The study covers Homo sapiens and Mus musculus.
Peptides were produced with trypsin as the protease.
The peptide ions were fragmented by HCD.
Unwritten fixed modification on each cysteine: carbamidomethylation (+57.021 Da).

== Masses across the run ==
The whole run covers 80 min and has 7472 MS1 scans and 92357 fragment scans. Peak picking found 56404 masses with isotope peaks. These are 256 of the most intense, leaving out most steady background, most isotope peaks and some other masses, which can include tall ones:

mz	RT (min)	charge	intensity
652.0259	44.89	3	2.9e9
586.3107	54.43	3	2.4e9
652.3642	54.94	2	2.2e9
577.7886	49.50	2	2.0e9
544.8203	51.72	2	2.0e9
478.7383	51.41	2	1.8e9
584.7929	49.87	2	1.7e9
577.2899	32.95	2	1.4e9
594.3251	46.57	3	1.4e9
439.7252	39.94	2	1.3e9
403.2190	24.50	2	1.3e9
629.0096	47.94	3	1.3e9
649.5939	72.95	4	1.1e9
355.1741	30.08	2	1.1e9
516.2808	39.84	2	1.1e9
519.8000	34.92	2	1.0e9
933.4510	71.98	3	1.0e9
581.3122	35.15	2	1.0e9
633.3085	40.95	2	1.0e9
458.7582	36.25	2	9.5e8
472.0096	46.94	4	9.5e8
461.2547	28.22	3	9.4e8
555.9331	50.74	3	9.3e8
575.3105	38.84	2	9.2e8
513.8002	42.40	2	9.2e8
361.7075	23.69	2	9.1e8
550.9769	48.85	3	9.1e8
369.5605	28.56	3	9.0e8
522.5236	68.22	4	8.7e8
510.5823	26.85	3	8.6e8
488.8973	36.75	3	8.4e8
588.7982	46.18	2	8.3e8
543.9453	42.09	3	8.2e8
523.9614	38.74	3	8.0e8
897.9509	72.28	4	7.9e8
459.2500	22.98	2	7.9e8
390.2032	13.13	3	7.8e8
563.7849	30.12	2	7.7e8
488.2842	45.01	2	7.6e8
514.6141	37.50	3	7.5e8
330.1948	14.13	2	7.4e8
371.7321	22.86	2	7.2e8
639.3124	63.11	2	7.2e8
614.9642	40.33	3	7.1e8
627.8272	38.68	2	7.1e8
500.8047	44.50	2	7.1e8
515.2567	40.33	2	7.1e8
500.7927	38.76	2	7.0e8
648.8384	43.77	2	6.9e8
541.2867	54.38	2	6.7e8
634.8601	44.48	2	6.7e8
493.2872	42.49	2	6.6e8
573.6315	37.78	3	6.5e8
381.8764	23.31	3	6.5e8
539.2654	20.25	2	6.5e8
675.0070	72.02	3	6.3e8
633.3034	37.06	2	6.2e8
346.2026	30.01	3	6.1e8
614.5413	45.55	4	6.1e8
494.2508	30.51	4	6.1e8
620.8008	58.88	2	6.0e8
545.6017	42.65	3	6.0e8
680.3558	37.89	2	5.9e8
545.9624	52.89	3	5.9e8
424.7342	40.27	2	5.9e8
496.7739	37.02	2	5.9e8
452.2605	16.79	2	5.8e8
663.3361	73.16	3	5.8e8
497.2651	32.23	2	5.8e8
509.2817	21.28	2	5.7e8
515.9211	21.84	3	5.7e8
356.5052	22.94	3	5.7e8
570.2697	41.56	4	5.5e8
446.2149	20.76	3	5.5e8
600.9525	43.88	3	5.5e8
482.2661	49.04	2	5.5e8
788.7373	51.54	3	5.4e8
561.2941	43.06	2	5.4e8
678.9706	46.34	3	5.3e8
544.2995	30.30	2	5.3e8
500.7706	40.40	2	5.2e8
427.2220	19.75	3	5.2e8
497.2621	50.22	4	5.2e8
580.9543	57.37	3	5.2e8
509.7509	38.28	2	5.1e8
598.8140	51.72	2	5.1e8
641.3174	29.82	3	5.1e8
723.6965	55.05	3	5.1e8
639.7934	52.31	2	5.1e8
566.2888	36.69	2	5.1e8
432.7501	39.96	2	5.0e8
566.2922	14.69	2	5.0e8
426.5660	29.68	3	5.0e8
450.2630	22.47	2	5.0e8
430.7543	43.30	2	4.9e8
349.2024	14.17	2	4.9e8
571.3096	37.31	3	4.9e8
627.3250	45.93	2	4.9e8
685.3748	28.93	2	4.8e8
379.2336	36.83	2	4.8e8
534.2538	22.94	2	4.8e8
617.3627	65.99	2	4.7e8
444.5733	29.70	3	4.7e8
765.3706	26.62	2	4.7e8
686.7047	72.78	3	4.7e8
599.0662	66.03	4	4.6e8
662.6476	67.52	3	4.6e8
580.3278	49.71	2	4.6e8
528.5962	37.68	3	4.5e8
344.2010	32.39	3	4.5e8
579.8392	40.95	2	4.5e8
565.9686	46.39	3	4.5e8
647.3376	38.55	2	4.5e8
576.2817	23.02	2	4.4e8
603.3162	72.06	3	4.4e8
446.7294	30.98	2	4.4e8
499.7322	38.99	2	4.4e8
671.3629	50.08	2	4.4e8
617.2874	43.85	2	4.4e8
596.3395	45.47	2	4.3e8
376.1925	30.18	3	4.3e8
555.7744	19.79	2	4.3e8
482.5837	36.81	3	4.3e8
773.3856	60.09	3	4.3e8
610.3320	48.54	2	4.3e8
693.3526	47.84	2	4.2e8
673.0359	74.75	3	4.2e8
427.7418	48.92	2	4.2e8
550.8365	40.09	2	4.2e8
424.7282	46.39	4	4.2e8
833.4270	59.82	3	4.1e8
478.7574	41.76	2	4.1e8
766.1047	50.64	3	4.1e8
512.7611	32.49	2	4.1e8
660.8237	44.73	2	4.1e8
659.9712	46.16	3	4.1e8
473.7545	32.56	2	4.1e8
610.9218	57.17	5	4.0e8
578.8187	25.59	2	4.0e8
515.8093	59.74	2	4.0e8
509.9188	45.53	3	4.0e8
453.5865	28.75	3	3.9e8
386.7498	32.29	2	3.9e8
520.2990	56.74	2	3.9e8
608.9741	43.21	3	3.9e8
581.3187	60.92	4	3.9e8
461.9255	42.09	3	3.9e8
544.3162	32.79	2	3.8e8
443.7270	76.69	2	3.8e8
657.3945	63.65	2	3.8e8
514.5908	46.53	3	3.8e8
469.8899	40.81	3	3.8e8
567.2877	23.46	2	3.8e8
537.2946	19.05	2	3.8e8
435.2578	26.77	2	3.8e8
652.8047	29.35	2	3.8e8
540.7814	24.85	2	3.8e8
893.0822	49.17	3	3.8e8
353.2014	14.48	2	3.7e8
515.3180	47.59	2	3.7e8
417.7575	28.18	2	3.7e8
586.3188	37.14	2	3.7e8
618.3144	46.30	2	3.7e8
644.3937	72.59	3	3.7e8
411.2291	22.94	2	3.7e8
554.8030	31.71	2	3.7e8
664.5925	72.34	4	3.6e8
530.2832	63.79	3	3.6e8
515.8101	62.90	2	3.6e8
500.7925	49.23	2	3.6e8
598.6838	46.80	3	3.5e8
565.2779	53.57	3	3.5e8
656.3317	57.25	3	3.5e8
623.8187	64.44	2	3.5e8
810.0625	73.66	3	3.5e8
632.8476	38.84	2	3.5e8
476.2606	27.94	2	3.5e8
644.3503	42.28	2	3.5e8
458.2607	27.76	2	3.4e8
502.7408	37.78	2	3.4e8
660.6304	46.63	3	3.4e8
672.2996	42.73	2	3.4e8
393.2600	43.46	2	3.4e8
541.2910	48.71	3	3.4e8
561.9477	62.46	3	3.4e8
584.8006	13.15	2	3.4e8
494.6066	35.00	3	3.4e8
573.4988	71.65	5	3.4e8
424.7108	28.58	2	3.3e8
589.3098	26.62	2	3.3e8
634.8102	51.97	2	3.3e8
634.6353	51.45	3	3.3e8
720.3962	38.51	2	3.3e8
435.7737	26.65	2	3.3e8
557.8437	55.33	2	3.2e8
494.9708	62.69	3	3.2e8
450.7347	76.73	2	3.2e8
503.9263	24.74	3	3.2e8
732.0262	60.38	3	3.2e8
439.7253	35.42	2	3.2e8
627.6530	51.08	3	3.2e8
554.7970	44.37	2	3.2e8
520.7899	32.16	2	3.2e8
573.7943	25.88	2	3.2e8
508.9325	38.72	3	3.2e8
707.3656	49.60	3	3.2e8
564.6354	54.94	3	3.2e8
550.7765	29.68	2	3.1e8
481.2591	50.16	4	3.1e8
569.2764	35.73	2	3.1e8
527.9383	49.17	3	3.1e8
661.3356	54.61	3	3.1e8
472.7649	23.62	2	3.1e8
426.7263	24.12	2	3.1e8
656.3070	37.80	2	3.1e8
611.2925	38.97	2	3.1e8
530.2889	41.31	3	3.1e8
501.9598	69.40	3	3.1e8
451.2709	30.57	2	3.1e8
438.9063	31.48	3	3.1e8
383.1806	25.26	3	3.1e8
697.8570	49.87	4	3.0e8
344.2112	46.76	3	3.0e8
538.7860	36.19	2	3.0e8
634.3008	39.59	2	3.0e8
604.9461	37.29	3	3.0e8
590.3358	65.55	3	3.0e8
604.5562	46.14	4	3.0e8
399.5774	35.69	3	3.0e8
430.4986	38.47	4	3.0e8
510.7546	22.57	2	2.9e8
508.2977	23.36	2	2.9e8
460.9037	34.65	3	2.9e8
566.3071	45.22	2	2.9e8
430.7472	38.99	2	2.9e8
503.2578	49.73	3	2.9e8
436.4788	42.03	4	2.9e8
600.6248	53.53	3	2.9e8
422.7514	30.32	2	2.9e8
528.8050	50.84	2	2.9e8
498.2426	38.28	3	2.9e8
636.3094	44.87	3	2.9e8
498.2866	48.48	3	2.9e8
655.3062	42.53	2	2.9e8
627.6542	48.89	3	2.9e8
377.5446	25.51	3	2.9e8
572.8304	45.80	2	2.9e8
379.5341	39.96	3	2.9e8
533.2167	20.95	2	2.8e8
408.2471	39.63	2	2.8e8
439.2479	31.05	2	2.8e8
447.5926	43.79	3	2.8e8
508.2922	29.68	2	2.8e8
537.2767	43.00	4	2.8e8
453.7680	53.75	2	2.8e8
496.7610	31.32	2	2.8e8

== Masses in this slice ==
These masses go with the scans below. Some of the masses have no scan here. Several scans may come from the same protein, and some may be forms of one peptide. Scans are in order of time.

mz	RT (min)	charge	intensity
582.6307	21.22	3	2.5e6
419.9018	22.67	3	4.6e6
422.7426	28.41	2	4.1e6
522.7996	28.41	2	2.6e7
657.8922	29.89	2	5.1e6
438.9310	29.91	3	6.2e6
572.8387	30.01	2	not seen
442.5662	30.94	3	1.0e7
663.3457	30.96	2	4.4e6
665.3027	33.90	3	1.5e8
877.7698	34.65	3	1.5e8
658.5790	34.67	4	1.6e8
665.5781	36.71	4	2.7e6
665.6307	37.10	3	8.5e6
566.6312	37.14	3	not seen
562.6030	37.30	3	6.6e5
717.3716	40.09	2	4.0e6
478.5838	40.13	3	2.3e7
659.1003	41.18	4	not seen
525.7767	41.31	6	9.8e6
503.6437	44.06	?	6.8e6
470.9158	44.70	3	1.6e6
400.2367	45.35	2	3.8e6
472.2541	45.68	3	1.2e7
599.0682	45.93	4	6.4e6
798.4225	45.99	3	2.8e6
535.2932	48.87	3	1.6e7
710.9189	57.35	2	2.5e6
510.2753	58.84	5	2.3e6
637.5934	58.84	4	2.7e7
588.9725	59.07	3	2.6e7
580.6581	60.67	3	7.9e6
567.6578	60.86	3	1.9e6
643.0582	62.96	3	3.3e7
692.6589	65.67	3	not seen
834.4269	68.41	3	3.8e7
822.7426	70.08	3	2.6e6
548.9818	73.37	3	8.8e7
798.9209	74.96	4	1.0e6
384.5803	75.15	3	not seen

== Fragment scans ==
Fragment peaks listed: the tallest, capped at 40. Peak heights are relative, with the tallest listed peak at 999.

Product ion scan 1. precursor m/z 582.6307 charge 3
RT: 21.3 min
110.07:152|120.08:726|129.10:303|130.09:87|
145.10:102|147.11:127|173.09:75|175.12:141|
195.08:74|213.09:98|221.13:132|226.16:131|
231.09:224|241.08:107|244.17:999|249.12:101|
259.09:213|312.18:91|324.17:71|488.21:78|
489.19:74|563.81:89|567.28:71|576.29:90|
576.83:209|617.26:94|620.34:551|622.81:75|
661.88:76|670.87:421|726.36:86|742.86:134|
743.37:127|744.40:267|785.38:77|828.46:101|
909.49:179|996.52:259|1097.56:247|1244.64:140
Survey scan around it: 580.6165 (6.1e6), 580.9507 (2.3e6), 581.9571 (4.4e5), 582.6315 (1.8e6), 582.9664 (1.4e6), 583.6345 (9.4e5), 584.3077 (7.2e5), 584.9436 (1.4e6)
Interpreted peaks: 120.08 imm. F, 129.10 y(1)-H2O, 130.09 y(1)-NH3, 147.11 y(1), 213.09 internal DP, 221.13 internal FT-CO, 226.16 y(2)-H2O, 231.09 a(2), 241.08 b(2)-H2O, 244.17 y(2), 249.12 internal FT, 259.09 b(2), 489.19 b(4)-H2O, 576.83 y(11)++, 620.34 y(12)++, 670.87 y(13)++, 742.86 b(14)-H2O++, 744.40 y(14)++, 828.46 y(7)
Assignment: EEFTSGGPLGQKRDPK
Chance of being right: 0.90

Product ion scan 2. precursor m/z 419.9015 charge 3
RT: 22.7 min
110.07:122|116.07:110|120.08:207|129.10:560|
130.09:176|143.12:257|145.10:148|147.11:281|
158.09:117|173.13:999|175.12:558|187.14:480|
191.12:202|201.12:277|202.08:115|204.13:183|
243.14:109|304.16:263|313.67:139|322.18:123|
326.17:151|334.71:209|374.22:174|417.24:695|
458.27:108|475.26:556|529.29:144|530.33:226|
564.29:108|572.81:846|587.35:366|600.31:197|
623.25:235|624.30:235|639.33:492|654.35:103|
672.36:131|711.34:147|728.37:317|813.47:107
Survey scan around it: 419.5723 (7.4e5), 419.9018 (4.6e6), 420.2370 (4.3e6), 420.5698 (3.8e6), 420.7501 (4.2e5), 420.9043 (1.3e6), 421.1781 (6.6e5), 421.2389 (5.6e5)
Interpreted peaks: 158.09 y(1)-NH3, 173.13 a(2), 175.12 y(1), 201.12 b(2), 243.14 internal LE, 304.16 y(2), 417.24 y(3), 529.29 y(9)++, 530.33 y(4), 564.29 y(10)-NH3++, 572.81 y(10)++, 587.35 y(5), 600.31 b(5), 711.34 b(7)-NH3, 728.37 b(7)
Assignment: LSRENAGLLER
Chance of being right: 0.99

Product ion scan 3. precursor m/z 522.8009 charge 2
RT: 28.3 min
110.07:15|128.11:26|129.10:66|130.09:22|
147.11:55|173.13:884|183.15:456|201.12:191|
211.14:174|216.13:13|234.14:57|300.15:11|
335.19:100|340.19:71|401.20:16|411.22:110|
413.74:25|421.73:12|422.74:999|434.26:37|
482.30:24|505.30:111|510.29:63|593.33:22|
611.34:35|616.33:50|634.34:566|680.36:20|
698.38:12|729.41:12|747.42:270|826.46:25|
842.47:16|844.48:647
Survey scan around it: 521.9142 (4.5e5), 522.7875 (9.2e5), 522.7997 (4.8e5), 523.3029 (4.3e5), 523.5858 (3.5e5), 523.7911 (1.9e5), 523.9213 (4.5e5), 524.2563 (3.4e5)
Interpreted peaks: 129.10 y(1)-H2O, 130.09 y(1)-NH3, 147.11 y(1), 173.13 a(2), 183.15 internal PI-CO, 201.12 b(2), 211.14 internal PI, 216.13 y(2)-H2O, 234.14 y(2), 300.15 internal EAV, 335.19 y(3), 340.19 internal PIE, 401.20 internal EAVT, 411.22 internal PIEA, 413.74 y(8)-H2O++, 422.74 y(8)++, 434.26 y(4), 505.30 y(5), 510.29 internal PIEAV, 593.33 b(6)-H2O, 611.34 b(6), 616.33 y(6)-H2O, 634.34 y(6), 729.41 y(7)-H2O, 747.42 y(7), 826.46 y(8)-H2O, 844.48 y(8)
Assignment: TVPIEAVTSK
Chance of being right: 0.99

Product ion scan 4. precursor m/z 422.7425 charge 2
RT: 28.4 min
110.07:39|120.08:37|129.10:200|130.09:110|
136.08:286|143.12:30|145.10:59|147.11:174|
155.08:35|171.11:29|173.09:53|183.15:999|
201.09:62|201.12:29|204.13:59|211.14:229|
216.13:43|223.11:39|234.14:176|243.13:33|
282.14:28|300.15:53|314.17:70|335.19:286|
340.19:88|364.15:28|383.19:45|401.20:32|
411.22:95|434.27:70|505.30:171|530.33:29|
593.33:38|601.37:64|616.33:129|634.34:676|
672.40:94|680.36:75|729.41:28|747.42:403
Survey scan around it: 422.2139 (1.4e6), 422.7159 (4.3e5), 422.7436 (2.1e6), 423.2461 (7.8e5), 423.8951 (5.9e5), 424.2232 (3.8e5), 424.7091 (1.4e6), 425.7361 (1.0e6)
Compared with scan 3, this peptide measures about 200.12 Da lighter. The two peak together, so the shorter may have broken off the longer in the ion source. Recurring here: scan 3's y(1), y(2), y(3), y(4), y(5), y(6) and y(7). Moved by the same mass: that scan's b(6) to 411.22 (b(4) here).
Interpreted peaks: 129.10 y(1)-H2O, 130.09 y(1)-NH3, 143.12 internal AV-CO, 147.11 y(1), 171.11 internal AV, 173.09 internal EA-CO, 183.15 a(2), 201.09 internal EA, 201.12 internal VT, 211.14 b(2), 216.13 y(2)-H2O, 234.14 y(2), 243.13 internal IE, 282.14 internal EAV-H2O, 300.15 internal EAV, 314.17 internal IEA, 335.19 y(3), 340.19 b(3), 401.20 internal EAVT, 411.22 b(4), 434.27 y(4), 505.30 y(5), 593.33 b(6)-H2O, 616.33 y(6)-H2O, 634.34 y(6), 680.36 b(7)-H2O, 729.41 y(7)-H2O, 747.42 y(7)
Assignment: PIEAVTSK
Chance of being right: 0.99

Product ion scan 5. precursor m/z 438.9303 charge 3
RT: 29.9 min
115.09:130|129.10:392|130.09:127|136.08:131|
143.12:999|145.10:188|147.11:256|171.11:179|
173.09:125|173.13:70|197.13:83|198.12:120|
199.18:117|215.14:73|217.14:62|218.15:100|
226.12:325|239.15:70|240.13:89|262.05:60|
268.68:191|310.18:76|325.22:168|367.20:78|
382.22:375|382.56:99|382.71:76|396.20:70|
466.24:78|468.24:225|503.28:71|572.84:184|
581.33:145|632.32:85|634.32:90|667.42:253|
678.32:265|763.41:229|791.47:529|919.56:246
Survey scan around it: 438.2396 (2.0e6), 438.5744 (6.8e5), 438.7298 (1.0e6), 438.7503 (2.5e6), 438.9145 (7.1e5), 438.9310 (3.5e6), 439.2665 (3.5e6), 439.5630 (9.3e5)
Interpreted peaks: 129.10 y(1)-H2O, 130.09 y(1)-NH3, 136.08 imm. Y, 143.12 a(2), 147.11 y(1), 171.11 b(2), 197.13 internal IT-H2O, 198.12 internal PQ-CO, 215.14 internal IT, 226.12 internal PQ, 310.18 y(2), 367.20 y(3), 468.24 y(4), 572.84 y(10)++, 581.33 y(5), 791.47 y(7), 919.56 y(8)
Assignment: GIPQKPIITGYK
Chance of being right: 0.99

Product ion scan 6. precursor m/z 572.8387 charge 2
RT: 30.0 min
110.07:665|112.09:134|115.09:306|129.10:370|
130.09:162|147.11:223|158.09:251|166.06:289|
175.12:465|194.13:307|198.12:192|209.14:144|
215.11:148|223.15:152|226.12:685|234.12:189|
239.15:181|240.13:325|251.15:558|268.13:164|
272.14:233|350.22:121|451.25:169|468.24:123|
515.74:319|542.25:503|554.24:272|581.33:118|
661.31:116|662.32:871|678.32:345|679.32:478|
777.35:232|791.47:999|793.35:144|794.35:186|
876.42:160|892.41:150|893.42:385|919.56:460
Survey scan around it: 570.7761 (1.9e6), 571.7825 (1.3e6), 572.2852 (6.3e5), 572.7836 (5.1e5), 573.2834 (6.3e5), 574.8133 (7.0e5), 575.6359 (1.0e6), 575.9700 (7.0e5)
Against scan 5, this peptide measures about 170.11 Da lighter. Shared peaks include that scan's y(1), y(4), y(5), y(7) and y(8).
Interpreted peaks: 129.10 y(1)-H2O, 130.09 y(1)-NH3, 147.11 y(1), 198.12 a(2), 226.12 b(2), 468.24 y(4), 581.33 y(5), 791.47 y(7), 919.56 y(8)
Assignment: PQKPIITGYK
Chance of being right: 0.99

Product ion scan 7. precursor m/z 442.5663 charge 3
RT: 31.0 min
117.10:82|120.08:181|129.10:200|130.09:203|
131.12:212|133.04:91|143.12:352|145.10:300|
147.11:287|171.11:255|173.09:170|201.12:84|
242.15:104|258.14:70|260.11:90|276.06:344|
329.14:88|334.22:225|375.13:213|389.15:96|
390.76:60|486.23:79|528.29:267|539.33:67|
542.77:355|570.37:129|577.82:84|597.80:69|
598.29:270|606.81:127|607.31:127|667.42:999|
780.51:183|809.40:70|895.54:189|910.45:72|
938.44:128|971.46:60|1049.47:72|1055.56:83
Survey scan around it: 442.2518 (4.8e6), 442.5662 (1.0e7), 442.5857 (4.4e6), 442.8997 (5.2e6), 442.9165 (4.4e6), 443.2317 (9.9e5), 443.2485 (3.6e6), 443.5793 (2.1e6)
Interpreted peaks: 120.08 imm. F, 129.10 y(1)-H2O, 130.09 y(1)-NH3, 147.11 y(1), 242.15 b(2), 258.14 y(2)-H2O, 486.23 y(7)++, 542.77 y(8)++, 597.80 y(9)-H2O++, 598.29 y(9)-NH3++, 606.81 y(9)++, 607.31 y(9)++ iso1, 971.46 y(7)
Assignment: LQIYRDNFEK
Chance of being right: 0.90
Apparently also in the isolation window: VAVCDIPPRGLK, 3+, precursor 442.25. Ions: 171.11 b(2), 570.37 y(5), 667.42 y(6), 780.51 y(7), 895.54 y(8), 1055.56 y(9)

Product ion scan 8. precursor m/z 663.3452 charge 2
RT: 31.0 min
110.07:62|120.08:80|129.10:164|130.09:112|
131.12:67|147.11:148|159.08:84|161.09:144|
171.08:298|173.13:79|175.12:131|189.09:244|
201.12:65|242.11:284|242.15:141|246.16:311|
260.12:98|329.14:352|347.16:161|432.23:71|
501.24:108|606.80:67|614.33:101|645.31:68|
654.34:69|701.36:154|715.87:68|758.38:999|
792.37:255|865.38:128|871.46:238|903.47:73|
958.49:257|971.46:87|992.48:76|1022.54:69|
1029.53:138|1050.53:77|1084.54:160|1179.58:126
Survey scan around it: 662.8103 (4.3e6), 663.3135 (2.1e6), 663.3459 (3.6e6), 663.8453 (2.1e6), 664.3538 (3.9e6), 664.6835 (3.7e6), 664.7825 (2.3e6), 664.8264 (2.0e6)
Same neutral mass as scan 7, at another charge and at about the same time. Shared peaks include that scan's b(2), y(1), y(7) and y(9)++.
Interpreted peaks: 120.08 imm. F, 129.10 y(1)-H2O, 130.09 y(1)-NH3, 147.11 y(1), 242.15 b(2), 606.80 y(9)++, 654.34 p-H2O++, 903.47 b(7), 971.46 y(7), 1022.54 a(8), 1050.53 b(8), 1084.54 y(8), 1179.58 b(9)
Assignment: LQIYRDNFEK
Chance of being right: 0.99

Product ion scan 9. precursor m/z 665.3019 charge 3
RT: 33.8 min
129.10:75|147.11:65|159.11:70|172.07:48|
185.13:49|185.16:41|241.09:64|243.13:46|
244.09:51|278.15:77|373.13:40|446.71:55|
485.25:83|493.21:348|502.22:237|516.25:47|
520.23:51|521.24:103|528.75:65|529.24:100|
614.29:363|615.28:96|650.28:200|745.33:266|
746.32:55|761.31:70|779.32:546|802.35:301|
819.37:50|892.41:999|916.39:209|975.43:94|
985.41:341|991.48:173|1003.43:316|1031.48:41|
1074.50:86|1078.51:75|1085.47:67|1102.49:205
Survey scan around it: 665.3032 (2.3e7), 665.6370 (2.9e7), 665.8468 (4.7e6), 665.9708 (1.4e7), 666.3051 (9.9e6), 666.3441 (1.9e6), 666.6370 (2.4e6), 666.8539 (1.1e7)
Interpreted peaks: 129.10 y(1)-H2O, 147.11 y(1), 172.07 internal GN, 243.13 internal IE, 244.09 internal EN, 278.15 y(2), 446.71 y(7)++, 485.25 b(4), 493.21 b(9)-H2O++, 502.22 b(9)++, 521.24 y(4), 614.29 b(5), 650.28 y(5), 745.33 b(6), 746.32 y(13)-H2O++, 761.31 y(6)-H2O, 779.32 y(6), 802.35 b(7), 892.41 y(7), 916.39 b(8), 975.43 a(9), 985.41 b(9)-H2O, 991.48 y(8), 1003.43 b(9), 1074.50 a(10), 1078.51 y(9), 1085.47 b(10)-NH3, 1102.49 b(10)
Assignment: NRDVEMGNSVIEENEMK
Chance of being right: 0.99

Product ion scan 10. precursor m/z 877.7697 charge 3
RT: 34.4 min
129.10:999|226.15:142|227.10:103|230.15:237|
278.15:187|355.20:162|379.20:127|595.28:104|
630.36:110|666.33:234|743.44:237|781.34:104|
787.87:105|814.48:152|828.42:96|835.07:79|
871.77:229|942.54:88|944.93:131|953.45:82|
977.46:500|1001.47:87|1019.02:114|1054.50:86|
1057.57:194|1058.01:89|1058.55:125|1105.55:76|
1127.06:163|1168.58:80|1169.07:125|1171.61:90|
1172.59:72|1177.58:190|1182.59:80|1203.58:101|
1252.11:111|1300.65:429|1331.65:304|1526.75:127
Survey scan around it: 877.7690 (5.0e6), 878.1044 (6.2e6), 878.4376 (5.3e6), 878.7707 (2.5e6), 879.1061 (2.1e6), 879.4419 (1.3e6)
Interpreted peaks: 226.15 b(2), 227.10 internal EP, 230.15 internal TK, 278.15 y(2), 355.20 internal PEK, 379.20 y(3), 595.28 y(5), 630.36 b(5), 666.33 y(12)++, 743.44 b(6), 781.34 y(7), 787.87 y(14)++, 814.48 b(7), 835.07 y(22)+++, 871.77 p-H2O+++, 942.54 b(8), 944.93 y(17)++, 977.46 y(9), 1001.47 y(18)++, 1019.02 b(18)++, 1057.57 b(9), 1058.01 y(19)++, 1105.55 y(10), 1127.06 b(20)++, 1168.58 b(21)-H2O++, 1169.07 b(21)-NH3++, 1171.61 b(10), 1177.58 b(21)++, 1203.58 y(21)++, 1252.11 y(22)++, 1300.65 b(11), 1331.65 y(12), 1526.75 b(13)
Assignment: KPYQLIAQDNEPEKPVADSETKM
Chance of being right: 0.99

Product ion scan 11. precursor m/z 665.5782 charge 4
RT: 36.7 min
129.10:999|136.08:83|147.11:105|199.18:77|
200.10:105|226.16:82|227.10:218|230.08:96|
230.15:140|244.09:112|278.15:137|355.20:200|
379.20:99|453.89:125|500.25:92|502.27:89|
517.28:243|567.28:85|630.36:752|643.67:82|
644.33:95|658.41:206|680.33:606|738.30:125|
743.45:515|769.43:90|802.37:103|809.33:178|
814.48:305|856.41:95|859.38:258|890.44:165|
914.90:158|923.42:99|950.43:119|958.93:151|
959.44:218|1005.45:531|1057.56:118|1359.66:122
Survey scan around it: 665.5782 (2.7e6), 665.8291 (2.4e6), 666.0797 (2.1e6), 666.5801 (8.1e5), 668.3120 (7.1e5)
Relative to scan 10, the neutral mass is about 28.00 Da heavier. Recurring here: that scan's b(2), b(5), b(6), b(7), b(9), y(2) and y(3). Moved by the same mass, divided by the ion's charge: that scan's y(7) to 809.33, y(9) to 1005.45, y(12) to 1359.66, y(12)++ to 680.33, y(17)++ to 958.93.
Interpreted peaks: 136.08 imm. Y, 200.10 internal AQ, 226.16 b(2), 227.10 internal EP, 230.08 internal DN, 230.15 internal TK, 244.09 internal QD, 278.15 y(2), 355.20 internal PEK, 379.20 y(3), 453.89 y(12)+++, 500.25 b(4)-NH3, 502.27 internal PYQL, 517.28 b(4), 567.28 y(10)++, 630.36 b(5), 680.33 y(12)++, 738.30 y(6), 743.45 b(6), 809.33 y(7), 814.48 b(7), 859.38 y(15)++, 914.90 y(16)-NH3++, 923.42 y(16)++, 950.43 y(17)-NH3++, 958.93 y(17)++, 959.44 y(17)++ iso1, 1005.45 y(9), 1057.56 b(9), 1359.66 y(12)
Assignment: KPYQLIAQDNEPEKPVADS(+27.99)ETKM
Chance of being right: 0.80

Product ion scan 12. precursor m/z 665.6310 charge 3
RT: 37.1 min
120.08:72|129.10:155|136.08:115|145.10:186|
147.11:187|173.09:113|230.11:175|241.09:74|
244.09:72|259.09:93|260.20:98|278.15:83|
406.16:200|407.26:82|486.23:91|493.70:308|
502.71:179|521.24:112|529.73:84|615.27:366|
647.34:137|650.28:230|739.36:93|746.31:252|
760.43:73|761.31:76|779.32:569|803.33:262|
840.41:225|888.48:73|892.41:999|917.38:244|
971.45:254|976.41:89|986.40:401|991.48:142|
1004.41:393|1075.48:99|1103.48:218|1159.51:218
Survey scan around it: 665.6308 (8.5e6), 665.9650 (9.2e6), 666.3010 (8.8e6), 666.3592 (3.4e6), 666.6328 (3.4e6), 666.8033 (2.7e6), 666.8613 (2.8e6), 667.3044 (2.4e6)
Relative to scan 9, this peptide measures about 0.99 Da heavier. Shared peaks include scan 9's y(1), y(2), y(4), y(5), y(6), y(7) and y(8). Moved by the same mass: that scan's b(4) to 486.23, b(5) to 615.27, b(6) to 746.31, b(7) to 803.33, b(8) to 917.38.
Interpreted peaks: 129.10 y(1)-H2O, 147.11 y(1), 244.09 internal EN, 259.09 internal EE, 278.15 y(2), 486.23 b(4), 493.70 b(9)-H2O++, 502.71 b(9)++, 521.24 y(4), 615.27 b(5), 650.28 y(5), 746.31 b(6), 761.31 y(6)-H2O, 779.32 y(6), 803.33 b(7), 892.41 y(7), 917.38 b(8), 976.41 a(9), 986.40 b(9)-H2O, 991.48 y(8), 1004.41 b(9), 1075.48 a(10), 1103.48 b(10)
Assignment: N(+0.98)RDVEMGNSVIEENEMK
Chance of being right: 0.98

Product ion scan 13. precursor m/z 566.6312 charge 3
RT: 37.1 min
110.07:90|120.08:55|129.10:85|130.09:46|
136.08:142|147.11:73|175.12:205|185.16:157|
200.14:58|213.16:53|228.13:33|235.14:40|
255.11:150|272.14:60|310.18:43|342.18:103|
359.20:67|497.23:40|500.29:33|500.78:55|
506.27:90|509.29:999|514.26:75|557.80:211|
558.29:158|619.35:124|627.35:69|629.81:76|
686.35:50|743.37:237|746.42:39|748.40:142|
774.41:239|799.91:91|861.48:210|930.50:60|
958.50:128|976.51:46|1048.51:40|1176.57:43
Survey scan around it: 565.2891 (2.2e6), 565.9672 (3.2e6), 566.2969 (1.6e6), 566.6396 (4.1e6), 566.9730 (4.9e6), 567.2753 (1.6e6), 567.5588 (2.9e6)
Interpreted peaks: 129.10 y(1)-H2O, 130.09 y(1)-NH3, 136.08 imm. Y, 147.11 y(1), 185.16 a(2), 213.16 b(2), 310.18 y(2), 557.80 b(10)-NH3++, 629.81 y(10)++, 686.35 y(11)++, 743.37 y(12)++, 799.91 y(13)++
Assignment: VLNIYGRDTVEQYK
Chance of being right: 0.90

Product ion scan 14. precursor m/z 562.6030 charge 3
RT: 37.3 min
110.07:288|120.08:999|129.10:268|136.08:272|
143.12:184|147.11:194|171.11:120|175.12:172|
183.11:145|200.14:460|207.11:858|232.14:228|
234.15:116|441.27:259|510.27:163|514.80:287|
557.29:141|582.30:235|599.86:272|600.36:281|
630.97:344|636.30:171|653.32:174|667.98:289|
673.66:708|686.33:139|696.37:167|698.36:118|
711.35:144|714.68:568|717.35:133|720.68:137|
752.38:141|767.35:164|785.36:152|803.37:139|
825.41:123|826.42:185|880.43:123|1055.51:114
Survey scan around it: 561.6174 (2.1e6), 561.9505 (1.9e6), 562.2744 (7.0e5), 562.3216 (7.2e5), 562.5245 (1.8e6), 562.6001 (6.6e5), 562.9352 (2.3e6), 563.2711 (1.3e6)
Interpreted peaks: 110.07 imm. H, 120.08 imm. F, 129.10 y(1)-H2O, 136.08 imm. Y, 147.11 y(1), 207.11 a(2), 234.15 y(2), 636.30 y(5)-NH3, 653.32 y(5), 717.35 y(13)-H2O++, 752.38 y(6), 785.36 b(8)-H2O, 803.37 b(8), 1055.51 y(9)
Assignment: SFASHTATMVQQYSK
Chance of being right: 0.90
Apparently also in the isolation window: ERAPQFQESVTSFR, 3+, precursor 561.28. Ions: 175.12 y(1), 510.27 y(4), 582.30 b(5), 696.37 y(6), 825.41 y(7)

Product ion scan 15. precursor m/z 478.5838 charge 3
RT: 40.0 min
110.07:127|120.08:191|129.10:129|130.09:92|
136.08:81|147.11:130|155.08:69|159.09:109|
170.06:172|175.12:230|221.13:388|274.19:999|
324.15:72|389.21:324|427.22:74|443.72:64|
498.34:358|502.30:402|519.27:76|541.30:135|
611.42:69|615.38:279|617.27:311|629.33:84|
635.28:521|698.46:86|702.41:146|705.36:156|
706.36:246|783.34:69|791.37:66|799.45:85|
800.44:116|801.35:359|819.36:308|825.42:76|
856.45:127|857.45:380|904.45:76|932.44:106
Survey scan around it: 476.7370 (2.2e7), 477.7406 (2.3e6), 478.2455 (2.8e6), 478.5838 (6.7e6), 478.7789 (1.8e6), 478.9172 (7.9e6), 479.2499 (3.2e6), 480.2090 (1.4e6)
Interpreted peaks: 136.08 imm. Y, 175.12 y(1), 274.19 y(2), 389.21 y(3), 502.30 y(4), 615.38 y(5), 617.27 b(5)-H2O, 635.28 b(5), 702.41 y(6), 791.37 a(7), 801.35 b(7)-H2O, 819.36 b(7), 904.45 a(8), 932.44 b(8)
Assignment: EARYDPSLLDVR
Chance of being right: 0.99

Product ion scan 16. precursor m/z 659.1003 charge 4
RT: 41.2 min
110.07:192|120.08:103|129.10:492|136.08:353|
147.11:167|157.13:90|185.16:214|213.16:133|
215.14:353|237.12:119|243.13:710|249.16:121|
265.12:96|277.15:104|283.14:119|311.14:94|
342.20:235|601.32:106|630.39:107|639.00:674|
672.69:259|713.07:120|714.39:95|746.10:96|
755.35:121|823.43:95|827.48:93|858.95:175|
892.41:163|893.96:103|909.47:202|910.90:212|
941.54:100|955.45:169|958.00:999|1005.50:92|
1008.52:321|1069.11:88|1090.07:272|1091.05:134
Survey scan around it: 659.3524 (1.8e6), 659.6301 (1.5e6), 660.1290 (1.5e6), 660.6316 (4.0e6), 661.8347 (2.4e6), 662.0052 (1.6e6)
Interpreted peaks: 110.07 imm. H, 129.10 y(1)-H2O, 136.08 imm. Y, 147.11 y(1), 185.16 internal VL-CO, 213.16 internal VL, 215.14 a(2), 237.12 internal YT-CO, 243.13 b(2), 249.16 internal LY-CO, 265.12 internal YT, 277.15 internal LY, 342.20 b(3), 639.00 y(17)+++, 672.69 y(18)+++, 714.39 y(6), 823.43 y(14)++, 858.95 y(15)++, 909.47 y(16)++, 958.00 y(17)++, 1008.52 y(18)++, 1090.07 y(19)++
Assignment: IEVLYTPTAMIRPEPAHPREGQK
Chance of being right: 0.90

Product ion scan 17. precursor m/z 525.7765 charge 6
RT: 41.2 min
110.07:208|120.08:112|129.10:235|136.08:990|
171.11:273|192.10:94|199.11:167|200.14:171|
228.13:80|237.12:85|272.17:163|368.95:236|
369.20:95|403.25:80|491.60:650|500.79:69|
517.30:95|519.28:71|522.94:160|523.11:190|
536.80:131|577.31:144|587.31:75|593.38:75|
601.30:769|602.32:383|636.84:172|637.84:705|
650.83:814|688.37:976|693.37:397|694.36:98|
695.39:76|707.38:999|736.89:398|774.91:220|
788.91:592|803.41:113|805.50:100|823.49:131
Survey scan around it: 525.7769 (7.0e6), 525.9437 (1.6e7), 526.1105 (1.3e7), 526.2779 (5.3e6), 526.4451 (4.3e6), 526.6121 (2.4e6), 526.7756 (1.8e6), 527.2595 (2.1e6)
Interpreted peaks: 110.07 imm. H, 136.08 imm. Y, 171.11 internal TP-CO, 199.11 internal TP, 272.17 y(2), 491.60 y(13)+++, 522.94 p-NH3^6, 523.11 p-NH3^6 iso1, 536.80 y(9)++, 577.31 y(5), 601.30 b(11)++, 602.32 y(10)++, 637.84 y(11)++, 650.83 b(12)++, 688.37 y(12)++, 693.37 y(18)+++, 707.38 b(13)++, 736.89 y(13)++, 788.91 b(14)++, 803.41 y(7)
Assignment: GADRSTSQRIEVLYTPTAMIRPEPAHPR
Chance of being right: 0.90

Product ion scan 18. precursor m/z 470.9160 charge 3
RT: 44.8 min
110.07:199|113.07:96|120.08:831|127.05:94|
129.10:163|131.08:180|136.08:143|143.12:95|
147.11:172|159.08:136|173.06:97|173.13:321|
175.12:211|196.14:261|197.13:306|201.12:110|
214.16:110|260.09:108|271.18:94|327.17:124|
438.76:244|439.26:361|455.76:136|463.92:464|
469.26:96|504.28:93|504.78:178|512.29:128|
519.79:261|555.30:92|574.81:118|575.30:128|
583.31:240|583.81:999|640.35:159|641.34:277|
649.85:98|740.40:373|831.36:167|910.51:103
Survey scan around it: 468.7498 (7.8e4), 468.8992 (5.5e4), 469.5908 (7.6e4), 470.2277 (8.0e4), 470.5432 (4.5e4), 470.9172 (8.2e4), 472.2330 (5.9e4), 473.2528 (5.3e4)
Interpreted peaks: 110.07 imm. H, 173.06 b(2), 175.12 y(1), 260.09 b(3), 455.76 y(8)++, 512.29 y(4), 519.79 y(10)++, 575.30 b(12)++, 641.34 y(5), 740.40 y(6), 910.51 y(8)
Assignment: GDSLGAGIVEHLSR
Chance of being right: 0.99

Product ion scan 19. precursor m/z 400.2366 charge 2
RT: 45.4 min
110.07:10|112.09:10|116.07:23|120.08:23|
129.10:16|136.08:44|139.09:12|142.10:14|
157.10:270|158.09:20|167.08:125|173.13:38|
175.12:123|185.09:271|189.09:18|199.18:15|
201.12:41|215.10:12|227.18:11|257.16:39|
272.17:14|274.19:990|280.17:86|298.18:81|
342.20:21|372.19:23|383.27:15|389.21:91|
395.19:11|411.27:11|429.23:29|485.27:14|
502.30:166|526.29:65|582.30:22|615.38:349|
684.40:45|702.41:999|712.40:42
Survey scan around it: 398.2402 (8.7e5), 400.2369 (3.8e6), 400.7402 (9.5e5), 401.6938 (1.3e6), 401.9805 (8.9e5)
Relative to scan 15, this peptide measures about 634.27 Da lighter. The peaks in common include scan 15's y(1), y(2), y(3), y(4), y(5) and y(6). Shifted by that mass: that scan's b(7) to 185.09 (b(2) here), b(8) to 298.18 (b(3) here).
Interpreted peaks: 112.09 imm. R-NH3, 157.10 a(2), 158.09 y(1)-NH3, 167.08 b(2)-H2O, 173.13 internal SL-CO, 175.12 y(1), 185.09 b(2), 199.18 internal LL-CO, 201.12 internal SL, 215.10 internal DV, 227.18 internal LL, 257.16 y(2)-NH3, 274.19 y(2), 280.17 b(3)-H2O, 298.18 b(3), 342.20 internal LLD, 372.19 y(3)-NH3, 389.21 y(3), 429.23 internal SLLD, 485.27 y(4)-NH3, 502.30 y(4), 526.29 b(5), 615.38 y(5), 684.40 y(6)-H2O, 702.41 y(6)
Assignment: PSLLDVR
Chance of being right: 0.99

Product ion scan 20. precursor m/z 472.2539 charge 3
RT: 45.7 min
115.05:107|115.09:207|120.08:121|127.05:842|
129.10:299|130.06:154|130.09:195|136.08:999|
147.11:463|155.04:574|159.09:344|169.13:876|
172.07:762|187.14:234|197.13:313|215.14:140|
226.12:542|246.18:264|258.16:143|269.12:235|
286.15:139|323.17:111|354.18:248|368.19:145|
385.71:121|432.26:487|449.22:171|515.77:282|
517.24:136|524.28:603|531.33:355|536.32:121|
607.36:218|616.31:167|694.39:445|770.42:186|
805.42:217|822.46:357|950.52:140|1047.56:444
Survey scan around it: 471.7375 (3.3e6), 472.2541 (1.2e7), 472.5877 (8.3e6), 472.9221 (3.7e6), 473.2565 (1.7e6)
Interpreted peaks: 129.10 y(1)-H2O, 130.09 y(1)-NH3, 136.08 imm. Y, 147.11 y(1), 155.04 b(2)-NH3, 159.09 imm. W, 169.13 internal PV-CO, 172.07 b(2), 197.13 internal PV, 226.12 internal PQ, 246.18 y(2), 258.16 internal VW-CO, 269.12 b(3), 286.15 internal VW, 354.18 internal PQQ, 368.19 b(4), 432.26 y(3), 515.77 y(8)-NH3++, 517.24 internal PQQY, 524.28 y(8)++, 531.33 y(4), 616.31 internal PQQYV, 694.39 y(5), 805.42 y(6)-NH3, 822.46 y(6), 950.52 y(7), 1047.56 y(8)
Assignment: GNPVPQQYVWVK
Chance of being right: 0.99

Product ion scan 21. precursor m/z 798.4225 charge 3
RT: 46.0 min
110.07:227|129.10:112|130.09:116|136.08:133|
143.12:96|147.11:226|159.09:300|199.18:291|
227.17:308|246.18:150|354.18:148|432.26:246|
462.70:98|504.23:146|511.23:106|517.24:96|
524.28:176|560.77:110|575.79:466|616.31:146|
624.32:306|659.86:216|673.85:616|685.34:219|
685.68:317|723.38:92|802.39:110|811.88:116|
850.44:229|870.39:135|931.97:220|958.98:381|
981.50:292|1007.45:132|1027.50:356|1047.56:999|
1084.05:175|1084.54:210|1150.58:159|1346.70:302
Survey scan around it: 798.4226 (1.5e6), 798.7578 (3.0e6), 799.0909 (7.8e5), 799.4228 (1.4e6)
Relative to scan 20, this peptide measures about 978.51 Da heavier. The peaks in common include that scan's y(1), y(2), y(3), y(8) and y(8)++. Shifted by that mass: scan 20's b(2) to 1150.58 (b(10) here), b(4) to 1346.70 (b(12) here).
Interpreted peaks: 110.07 imm. H, 129.10 y(1)-H2O, 130.09 y(1)-NH3, 136.08 imm. Y, 147.11 y(1), 159.09 imm. W, 199.18 a(2), 227.17 b(2), 246.18 y(2), 354.18 internal PQQ, 432.26 y(3), 517.24 internal PQQY, 524.28 y(8)++, 575.79 b(10)++, 616.31 internal PQQYV, 624.32 b(11)++, 673.85 b(12)++, 685.34 y(17)+++, 685.68 y(17)+++ iso1, 802.39 internal PQQYVW, 850.44 b(15)++, 931.97 b(16)++, 958.98 y(16)++, 981.50 b(17)++, 1027.50 y(17)++, 1047.56 y(8), 1084.05 y(18)++, 1150.58 b(10), 1346.70 b(12)
Assignment: LLLHCEGRGNPVPQQYVWVK
Chance of being right: 0.99

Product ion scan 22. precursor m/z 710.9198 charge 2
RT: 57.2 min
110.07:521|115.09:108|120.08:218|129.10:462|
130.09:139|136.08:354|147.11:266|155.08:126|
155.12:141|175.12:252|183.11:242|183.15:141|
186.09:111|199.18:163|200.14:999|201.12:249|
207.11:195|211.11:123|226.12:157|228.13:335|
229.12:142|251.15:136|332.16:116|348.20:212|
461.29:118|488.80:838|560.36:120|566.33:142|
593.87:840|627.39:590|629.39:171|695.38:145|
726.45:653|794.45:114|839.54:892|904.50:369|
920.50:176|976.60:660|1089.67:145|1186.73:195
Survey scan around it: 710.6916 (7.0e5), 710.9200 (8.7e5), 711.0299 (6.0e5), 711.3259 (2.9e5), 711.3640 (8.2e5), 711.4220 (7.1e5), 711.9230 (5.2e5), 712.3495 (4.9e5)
Interpreted peaks: 110.07 imm. H, 136.08 imm. Y, 175.12 y(1), 207.11 a(2), 251.15 internal LH, 332.16 b(3), 348.20 b(6)++, 461.29 internal PLHL, 488.80 y(8)++, 560.36 internal PLHLV, 593.87 y(10)++, 627.39 y(5), 629.39 y(11)++, 695.38 b(6), 726.45 y(6), 794.45 b(7), 839.54 y(7), 976.60 y(8), 1089.67 y(9), 1186.73 y(10)
Assignment: YAPLHLVPLIER
Chance of being right: 0.99

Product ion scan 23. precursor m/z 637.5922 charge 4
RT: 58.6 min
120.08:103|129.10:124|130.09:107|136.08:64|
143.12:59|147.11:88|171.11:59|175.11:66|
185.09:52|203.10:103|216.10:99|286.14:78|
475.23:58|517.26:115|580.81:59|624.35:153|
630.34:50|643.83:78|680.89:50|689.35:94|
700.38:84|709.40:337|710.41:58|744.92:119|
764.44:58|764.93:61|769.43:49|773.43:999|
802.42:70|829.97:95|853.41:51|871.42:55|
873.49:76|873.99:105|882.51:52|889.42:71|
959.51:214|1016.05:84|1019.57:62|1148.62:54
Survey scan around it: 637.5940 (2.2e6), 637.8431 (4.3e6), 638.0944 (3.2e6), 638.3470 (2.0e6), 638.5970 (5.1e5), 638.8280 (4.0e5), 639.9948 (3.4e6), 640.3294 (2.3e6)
Interpreted peaks: 129.10 y(1)-H2O, 130.09 y(1)-NH3, 143.12 internal LG-CO, 147.11 y(1), 171.11 internal LG, 175.11 a(2), 185.09 b(2)-H2O, 203.10 b(2), 216.10 internal TN, 286.14 b(3)-H2O, 517.26 b(5), 624.35 y(10)++, 630.34 b(6), 680.89 y(11)++, 709.40 y(12)++, 744.92 y(13)++, 769.43 y(6), 773.43 y(14)++, 829.97 y(15)++, 871.42 b(9)-H2O, 873.49 y(16)++, 882.51 y(7), 889.42 b(9), 959.51 y(18)++, 1016.05 y(19)++, 1019.57 y(8), 1148.62 y(9)
Assignment: TTTNVLGDSLGAGIVEHLSRHELK
Chance of being right: 0.99

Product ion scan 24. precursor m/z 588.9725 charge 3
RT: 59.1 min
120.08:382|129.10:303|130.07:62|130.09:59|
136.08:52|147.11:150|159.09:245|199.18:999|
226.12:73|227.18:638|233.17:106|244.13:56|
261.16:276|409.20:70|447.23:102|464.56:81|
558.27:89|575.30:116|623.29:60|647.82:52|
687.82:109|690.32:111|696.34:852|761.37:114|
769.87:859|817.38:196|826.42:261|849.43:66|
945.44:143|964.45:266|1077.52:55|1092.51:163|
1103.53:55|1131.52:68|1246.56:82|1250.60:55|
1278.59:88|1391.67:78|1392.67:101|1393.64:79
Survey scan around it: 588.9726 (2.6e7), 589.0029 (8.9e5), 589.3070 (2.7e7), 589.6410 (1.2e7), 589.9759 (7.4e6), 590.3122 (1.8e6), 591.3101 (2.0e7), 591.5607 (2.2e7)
Interpreted peaks: 120.08 imm. F, 129.10 y(1)-H2O, 130.09 y(1)-NH3, 136.08 imm. Y, 147.11 y(1), 159.09 imm. W, 199.18 a(2), 227.18 b(2), 244.13 y(2)-NH3, 261.16 y(2), 447.23 y(3), 464.56 y(11)+++, 558.27 y(4)-NH3, 647.82 y(10)++, 687.82 y(11)-NH3++, 690.32 y(5), 696.34 y(11)++, 769.87 y(12)++, 826.42 y(13)++, 1391.67 y(11), 1392.67 y(11) iso1
Assignment: ILFPGRDYIDQWNK
Chance of being right: 0.99

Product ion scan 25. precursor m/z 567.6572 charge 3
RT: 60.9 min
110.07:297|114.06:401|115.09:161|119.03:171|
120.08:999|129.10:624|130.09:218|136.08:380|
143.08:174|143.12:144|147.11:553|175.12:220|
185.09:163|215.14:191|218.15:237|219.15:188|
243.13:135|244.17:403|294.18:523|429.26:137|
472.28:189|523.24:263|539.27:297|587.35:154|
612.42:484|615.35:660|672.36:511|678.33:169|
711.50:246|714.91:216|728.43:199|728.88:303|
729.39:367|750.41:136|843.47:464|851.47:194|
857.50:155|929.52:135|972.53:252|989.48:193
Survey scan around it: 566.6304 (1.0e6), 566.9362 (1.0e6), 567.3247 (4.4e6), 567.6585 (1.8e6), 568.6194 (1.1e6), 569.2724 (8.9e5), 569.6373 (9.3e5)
Interpreted peaks: 120.08 imm. F, 129.10 y(1)-H2O, 130.09 y(1)-NH3, 147.11 y(1), 218.15 y(2), 728.43 y(7), 729.39 b(6), 972.53 b(8)
Assignment: EPELFLSRSRPVAAK selected as M+1
Chance of being right: 0.40

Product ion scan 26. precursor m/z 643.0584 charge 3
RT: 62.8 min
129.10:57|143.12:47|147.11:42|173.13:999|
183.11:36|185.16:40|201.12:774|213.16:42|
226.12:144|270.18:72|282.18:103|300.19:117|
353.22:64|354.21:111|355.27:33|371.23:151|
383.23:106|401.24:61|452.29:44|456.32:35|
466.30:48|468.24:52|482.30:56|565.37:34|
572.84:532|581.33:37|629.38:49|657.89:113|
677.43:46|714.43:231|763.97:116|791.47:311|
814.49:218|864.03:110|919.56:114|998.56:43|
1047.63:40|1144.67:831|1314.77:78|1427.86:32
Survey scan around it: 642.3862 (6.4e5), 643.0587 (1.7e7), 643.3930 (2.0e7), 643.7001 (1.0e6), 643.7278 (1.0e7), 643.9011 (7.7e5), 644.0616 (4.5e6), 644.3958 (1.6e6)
Compared with scan 5, this peptide measures about 612.38 Da heavier. The peaks in common include scan 5's y(1), y(4), y(5), y(7), y(8) and y(10)++.
Interpreted peaks: 129.10 y(1)-H2O, 147.11 y(1), 173.13 a(2), 183.11 b(2)-H2O, 185.16 internal LV-CO, 201.12 b(2), 213.16 internal LV, 226.12 internal PQ, 270.18 internal VLG, 282.18 b(3)-H2O, 300.19 b(3), 354.21 internal PQK, 371.23 internal TVLG, 383.23 b(4)-H2O, 401.24 b(4), 468.24 y(4), 482.30 b(5)-H2O, 572.84 y(10)++, 581.33 y(5), 629.38 y(11)++, 657.89 y(12)++, 677.43 internal PQKPII, 714.43 y(13)++, 763.97 y(14)++, 791.47 y(7), 814.49 y(15)++, 864.03 y(16)++, 919.56 y(8), 1047.63 y(9), 1144.67 y(10), 1314.77 y(12), 1427.86 y(13)
Assignment: SLVTVLGIPQKPIITGYK
Chance of being right: 0.99

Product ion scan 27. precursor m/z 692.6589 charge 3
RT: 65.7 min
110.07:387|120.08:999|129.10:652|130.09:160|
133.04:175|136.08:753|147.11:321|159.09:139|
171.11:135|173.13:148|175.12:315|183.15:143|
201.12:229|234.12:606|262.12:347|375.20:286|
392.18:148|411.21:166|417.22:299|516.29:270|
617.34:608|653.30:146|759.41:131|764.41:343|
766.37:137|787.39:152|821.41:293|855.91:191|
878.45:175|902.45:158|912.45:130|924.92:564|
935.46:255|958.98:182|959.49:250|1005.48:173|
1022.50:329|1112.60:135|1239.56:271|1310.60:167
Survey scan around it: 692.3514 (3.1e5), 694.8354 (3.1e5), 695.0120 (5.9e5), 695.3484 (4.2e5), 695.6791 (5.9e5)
Interpreted peaks: 120.08 imm. F, 133.04 imm. C(cam), 136.08 imm. Y, 173.13 internal TV-CO, 175.12 y(1), 201.12 internal TV, 234.12 a(2), 262.12 b(2), 375.20 b(3), 392.18 internal LYD, 417.22 y(3), 516.29 y(4), 617.34 y(5), 653.30 b(5), 764.41 y(6), 766.37 b(6), 878.45 y(7), 935.46 y(8), 1005.48 y(9)-NH3, 1022.50 y(9), 1239.56 y(11), 1310.60 y(12)
Assignment: NFLYDIAGCSGNFTVQNR
Chance of being right: 0.99

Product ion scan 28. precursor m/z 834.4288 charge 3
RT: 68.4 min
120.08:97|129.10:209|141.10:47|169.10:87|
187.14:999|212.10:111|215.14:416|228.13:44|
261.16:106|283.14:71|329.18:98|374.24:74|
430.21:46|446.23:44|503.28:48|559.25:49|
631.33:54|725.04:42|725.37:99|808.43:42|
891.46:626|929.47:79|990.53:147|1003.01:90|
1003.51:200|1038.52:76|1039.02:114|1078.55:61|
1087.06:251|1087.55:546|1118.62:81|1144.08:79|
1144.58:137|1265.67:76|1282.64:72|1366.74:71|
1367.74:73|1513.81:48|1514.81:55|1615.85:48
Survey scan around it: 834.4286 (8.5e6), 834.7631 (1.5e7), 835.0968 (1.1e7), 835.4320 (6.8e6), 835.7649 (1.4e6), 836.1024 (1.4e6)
Interpreted peaks: 120.08 imm. F, 129.10 y(1)-H2O, 141.10 internal PA-CO, 169.10 internal PA, 187.14 a(2), 212.10 internal NP, 215.14 b(2), 228.13 internal LN, 261.16 y(3), 283.14 internal NPA, 329.18 b(3), 374.24 y(4), 430.21 internal NPAF, 446.23 y(8)++, 503.28 y(5), 559.25 internal PAFNE, 725.04 y(19)+++, 725.37 y(19)+++ iso1, 891.46 y(8), 929.47 y(16)++, 990.53 y(9), 1003.01 y(17)++, 1003.51 y(17)++ iso1, 1038.52 y(18)++, 1039.02 y(18)++ iso1, 1078.55 y(19)-NH3++, 1118.62 y(10), 1144.08 y(20)++, 1144.58 y(20)++ iso1, 1366.74 y(12), 1367.74 y(12) iso1, 1513.81 y(13), 1514.81 y(13) iso1
Assignment: TLNPAFNETFTFKVPYQELGGK
Chance of being right: 0.99

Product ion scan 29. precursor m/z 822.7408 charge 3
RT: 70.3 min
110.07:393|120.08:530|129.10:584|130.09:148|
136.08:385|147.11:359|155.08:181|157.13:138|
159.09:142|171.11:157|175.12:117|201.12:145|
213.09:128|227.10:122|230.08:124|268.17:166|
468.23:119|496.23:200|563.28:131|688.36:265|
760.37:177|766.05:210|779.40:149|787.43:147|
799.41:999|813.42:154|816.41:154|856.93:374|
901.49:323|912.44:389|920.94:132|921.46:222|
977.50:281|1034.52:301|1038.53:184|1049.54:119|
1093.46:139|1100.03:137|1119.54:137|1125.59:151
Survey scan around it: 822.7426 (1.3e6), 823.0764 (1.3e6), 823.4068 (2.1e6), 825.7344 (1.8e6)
Interpreted peaks: 110.07 imm. H, 120.08 imm. F, 155.08 internal GP, 171.11 b(2), 175.12 y(1), 201.12 internal LS, 213.09 internal DP, 268.17 b(3), 496.23 b(5)-NH3, 563.28 y(11)++, 688.36 y(7), 766.05 y(21)+++, 799.41 y(15)++, 856.93 y(16)++, 901.49 y(9), 912.44 y(17)-NH3++, 920.94 y(17)++, 977.50 y(18)++, 1034.52 y(19)++, 1038.53 y(10), 1100.03 y(20)++, 1125.59 y(11)
Assignment: LGPMNLQDPFDLSHNVAANVTGR
Chance of being right: 0.99

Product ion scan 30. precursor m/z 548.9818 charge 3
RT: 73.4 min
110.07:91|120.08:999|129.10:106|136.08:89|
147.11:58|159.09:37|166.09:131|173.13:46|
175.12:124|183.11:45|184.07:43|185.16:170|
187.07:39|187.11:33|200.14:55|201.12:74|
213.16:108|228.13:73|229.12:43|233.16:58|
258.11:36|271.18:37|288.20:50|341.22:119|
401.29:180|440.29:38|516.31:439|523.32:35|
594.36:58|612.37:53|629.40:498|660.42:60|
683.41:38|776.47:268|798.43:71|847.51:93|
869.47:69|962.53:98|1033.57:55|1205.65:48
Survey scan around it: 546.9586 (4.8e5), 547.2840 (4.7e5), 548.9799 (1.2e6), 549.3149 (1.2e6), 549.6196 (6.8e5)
Interpreted peaks: 120.08 imm. F, 173.13 internal VT-CO, 175.12 y(1), 183.11 internal VT-H2O, 185.16 a(2), 187.07 internal AD, 200.14 internal VQ-CO, 201.12 internal VT, 213.16 b(2), 228.13 internal VQ, 229.12 internal LD, 258.11 internal AAD, 271.18 y(2)-NH3, 288.20 y(2), 341.22 b(3), 401.29 y(3), 440.29 b(4), 516.31 y(4), 523.32 b(5)-H2O, 594.36 b(6)-H2O, 612.37 b(6), 629.40 y(5), 683.41 b(7), 776.47 y(6), 798.43 b(8), 847.51 y(7), 869.47 b(9), 962.53 y(8), 1033.57 y(9), 1205.65 y(11)
Assignment: IVQVTAADAFLDLIR
Chance of being right: 0.99

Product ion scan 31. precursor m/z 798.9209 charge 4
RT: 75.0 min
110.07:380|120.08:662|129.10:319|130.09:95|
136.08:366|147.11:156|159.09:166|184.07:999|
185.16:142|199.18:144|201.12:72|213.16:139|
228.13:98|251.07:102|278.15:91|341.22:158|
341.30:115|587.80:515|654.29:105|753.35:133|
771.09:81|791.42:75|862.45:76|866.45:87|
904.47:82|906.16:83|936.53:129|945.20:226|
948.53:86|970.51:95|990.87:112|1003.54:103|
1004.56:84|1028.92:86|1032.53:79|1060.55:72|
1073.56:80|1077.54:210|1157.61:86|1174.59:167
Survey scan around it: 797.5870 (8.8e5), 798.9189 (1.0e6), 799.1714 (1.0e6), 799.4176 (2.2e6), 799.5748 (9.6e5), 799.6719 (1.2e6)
Interpreted peaks: 120.08 imm. F, 129.10 y(1)-H2O, 130.09 y(1)-NH3, 147.11 y(1), 185.16 a(2), 213.16 b(2), 341.22 b(3), 587.80 y(10)++, 654.29 y(5), 753.35 y(6), 866.45 y(7), 1032.53 y(17)++, 1077.54 y(9), 1174.59 y(10)
Assignment: IVQVTAADAFLDLIRNMFPPNLVEACFK
Chance of being right: 0.90

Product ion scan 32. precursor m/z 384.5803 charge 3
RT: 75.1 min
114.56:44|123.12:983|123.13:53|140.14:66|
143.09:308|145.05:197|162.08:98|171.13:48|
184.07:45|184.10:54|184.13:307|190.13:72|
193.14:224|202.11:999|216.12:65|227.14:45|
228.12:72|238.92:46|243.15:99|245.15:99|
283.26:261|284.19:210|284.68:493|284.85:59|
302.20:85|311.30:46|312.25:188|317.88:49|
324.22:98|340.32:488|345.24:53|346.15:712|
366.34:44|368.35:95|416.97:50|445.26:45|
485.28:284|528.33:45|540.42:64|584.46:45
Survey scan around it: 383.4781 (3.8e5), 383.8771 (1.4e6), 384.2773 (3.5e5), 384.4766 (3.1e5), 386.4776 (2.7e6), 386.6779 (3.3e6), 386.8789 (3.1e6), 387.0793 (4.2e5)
Interpreted peaks: none
Assignment: none found

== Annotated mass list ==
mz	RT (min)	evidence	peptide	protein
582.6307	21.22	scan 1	EEFTSGGPLGQKRDPK	Pafah1b1
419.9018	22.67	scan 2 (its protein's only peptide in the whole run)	LSRENAGLLER	Iqsec1 (rests on one peptide)
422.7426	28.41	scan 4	PIEAVTSK	Cttn
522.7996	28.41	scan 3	TVPIEAVTSK	Cttn
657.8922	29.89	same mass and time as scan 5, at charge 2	GIPQKPIITGYK	Cadm3
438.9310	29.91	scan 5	GIPQKPIITGYK	Cadm3
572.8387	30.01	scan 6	PQKPIITGYK	Cadm3
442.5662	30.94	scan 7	LQIYRDNFEK	Cul5
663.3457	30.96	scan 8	LQIYRDNFEK	Cul5
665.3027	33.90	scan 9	NRDVEMGNSVIEENEMK	Slc1a3
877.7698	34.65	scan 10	KPYQLIAQDNEPEKPVADSETKM	Slc1a3
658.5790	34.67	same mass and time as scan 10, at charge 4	KPYQLIAQDNEPEKPVADSETKM	Slc1a3
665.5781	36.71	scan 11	KPYQLIAQDNEPEKPVADS(+27.99)ETKM (uncertain)	Slc1a3, if the peptide is right
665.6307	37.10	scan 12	N(+0.98)RDVEMGNSVIEENEMK	Slc1a3
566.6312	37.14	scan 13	VLNIYGRDTVEQYK	Myo1d
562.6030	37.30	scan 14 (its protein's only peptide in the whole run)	SFASHTATMVQQYSK	Ncoa7 (rests on one peptide)
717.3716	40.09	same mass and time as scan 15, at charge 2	EARYDPSLLDVR	Ca8
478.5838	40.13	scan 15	EARYDPSLLDVR	Ca8
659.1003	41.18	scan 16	IEVLYTPTAMIRPEPAHPREGQK	Cadm3
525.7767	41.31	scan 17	GADRSTSQRIEVLYTPTAMIRPEPAHPR	Cadm3
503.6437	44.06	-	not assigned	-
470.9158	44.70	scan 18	GDSLGAGIVEHLSR	Slc1a3
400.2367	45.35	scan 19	PSLLDVR	Ca8 (or a close relative)
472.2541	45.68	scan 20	GNPVPQQYVWVK	Cadm3
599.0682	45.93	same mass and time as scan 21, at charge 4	LLLHCEGRGNPVPQQYVWVK	Cadm3
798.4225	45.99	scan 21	LLLHCEGRGNPVPQQYVWVK	Cadm3
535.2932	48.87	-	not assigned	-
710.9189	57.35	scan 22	YAPLHLVPLIER	Cyfip2 (or a close relative)
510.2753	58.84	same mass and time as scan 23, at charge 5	TTTNVLGDSLGAGIVEHLSRHELK	Slc1a3
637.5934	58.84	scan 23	TTTNVLGDSLGAGIVEHLSRHELK	Slc1a3
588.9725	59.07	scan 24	ILFPGRDYIDQWNK	MAPK10 (or a close relative)
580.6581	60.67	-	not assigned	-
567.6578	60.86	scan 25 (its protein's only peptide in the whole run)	EPELFLSRSRPVAAK selected as M+1 (only a guess)	IQCB1, if the peptide is right (rests on one peptide)
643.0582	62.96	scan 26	SLVTVLGIPQKPIITGYK	Cadm3
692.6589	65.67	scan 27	NFLYDIAGCSGNFTVQNR	Gmps
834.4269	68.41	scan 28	TLNPAFNETFTFKVPYQELGGK	SYT2
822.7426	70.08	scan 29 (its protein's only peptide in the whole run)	LGPMNLQDPFDLSHNVAANVTGR	Tut1 (rests on one peptide)
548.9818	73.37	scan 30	IVQVTAADAFLDLIR	Slc1a3
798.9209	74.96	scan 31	IVQVTAADAFLDLIRNMFPPNLVEACFK	Slc1a3
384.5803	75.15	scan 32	not assigned	-

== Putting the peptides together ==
- Scans 3 and 4: 2 peptides of Src substrate cortactin (Cttn, Q60598). These scans cover residues 337-346 of its 546 residues.
- Scans 5, 6, 16, 17, 20, 21 and 26: 7 peptides of Cell adhesion molecule 3 (Cadm3, Q99N28). These scans cover residues 120-137 and 216-267 of its 396 residues.
- Scans 9, 10, 12, 18, 23, 30 and 31: 6 peptides of Excitatory amino acid transporter 1 (Slc1a3, P56564). These scans cover residues 161-188 and 480-543 of its 543 residues. Scan 11 may belong here too.
- Scans 15 and 19: 2 peptides of Carbonic anhydrase-related protein (Ca8, P28651). These scans cover residues 59-70 of its 291 residues. 1 of the peptides could also come from a close relative.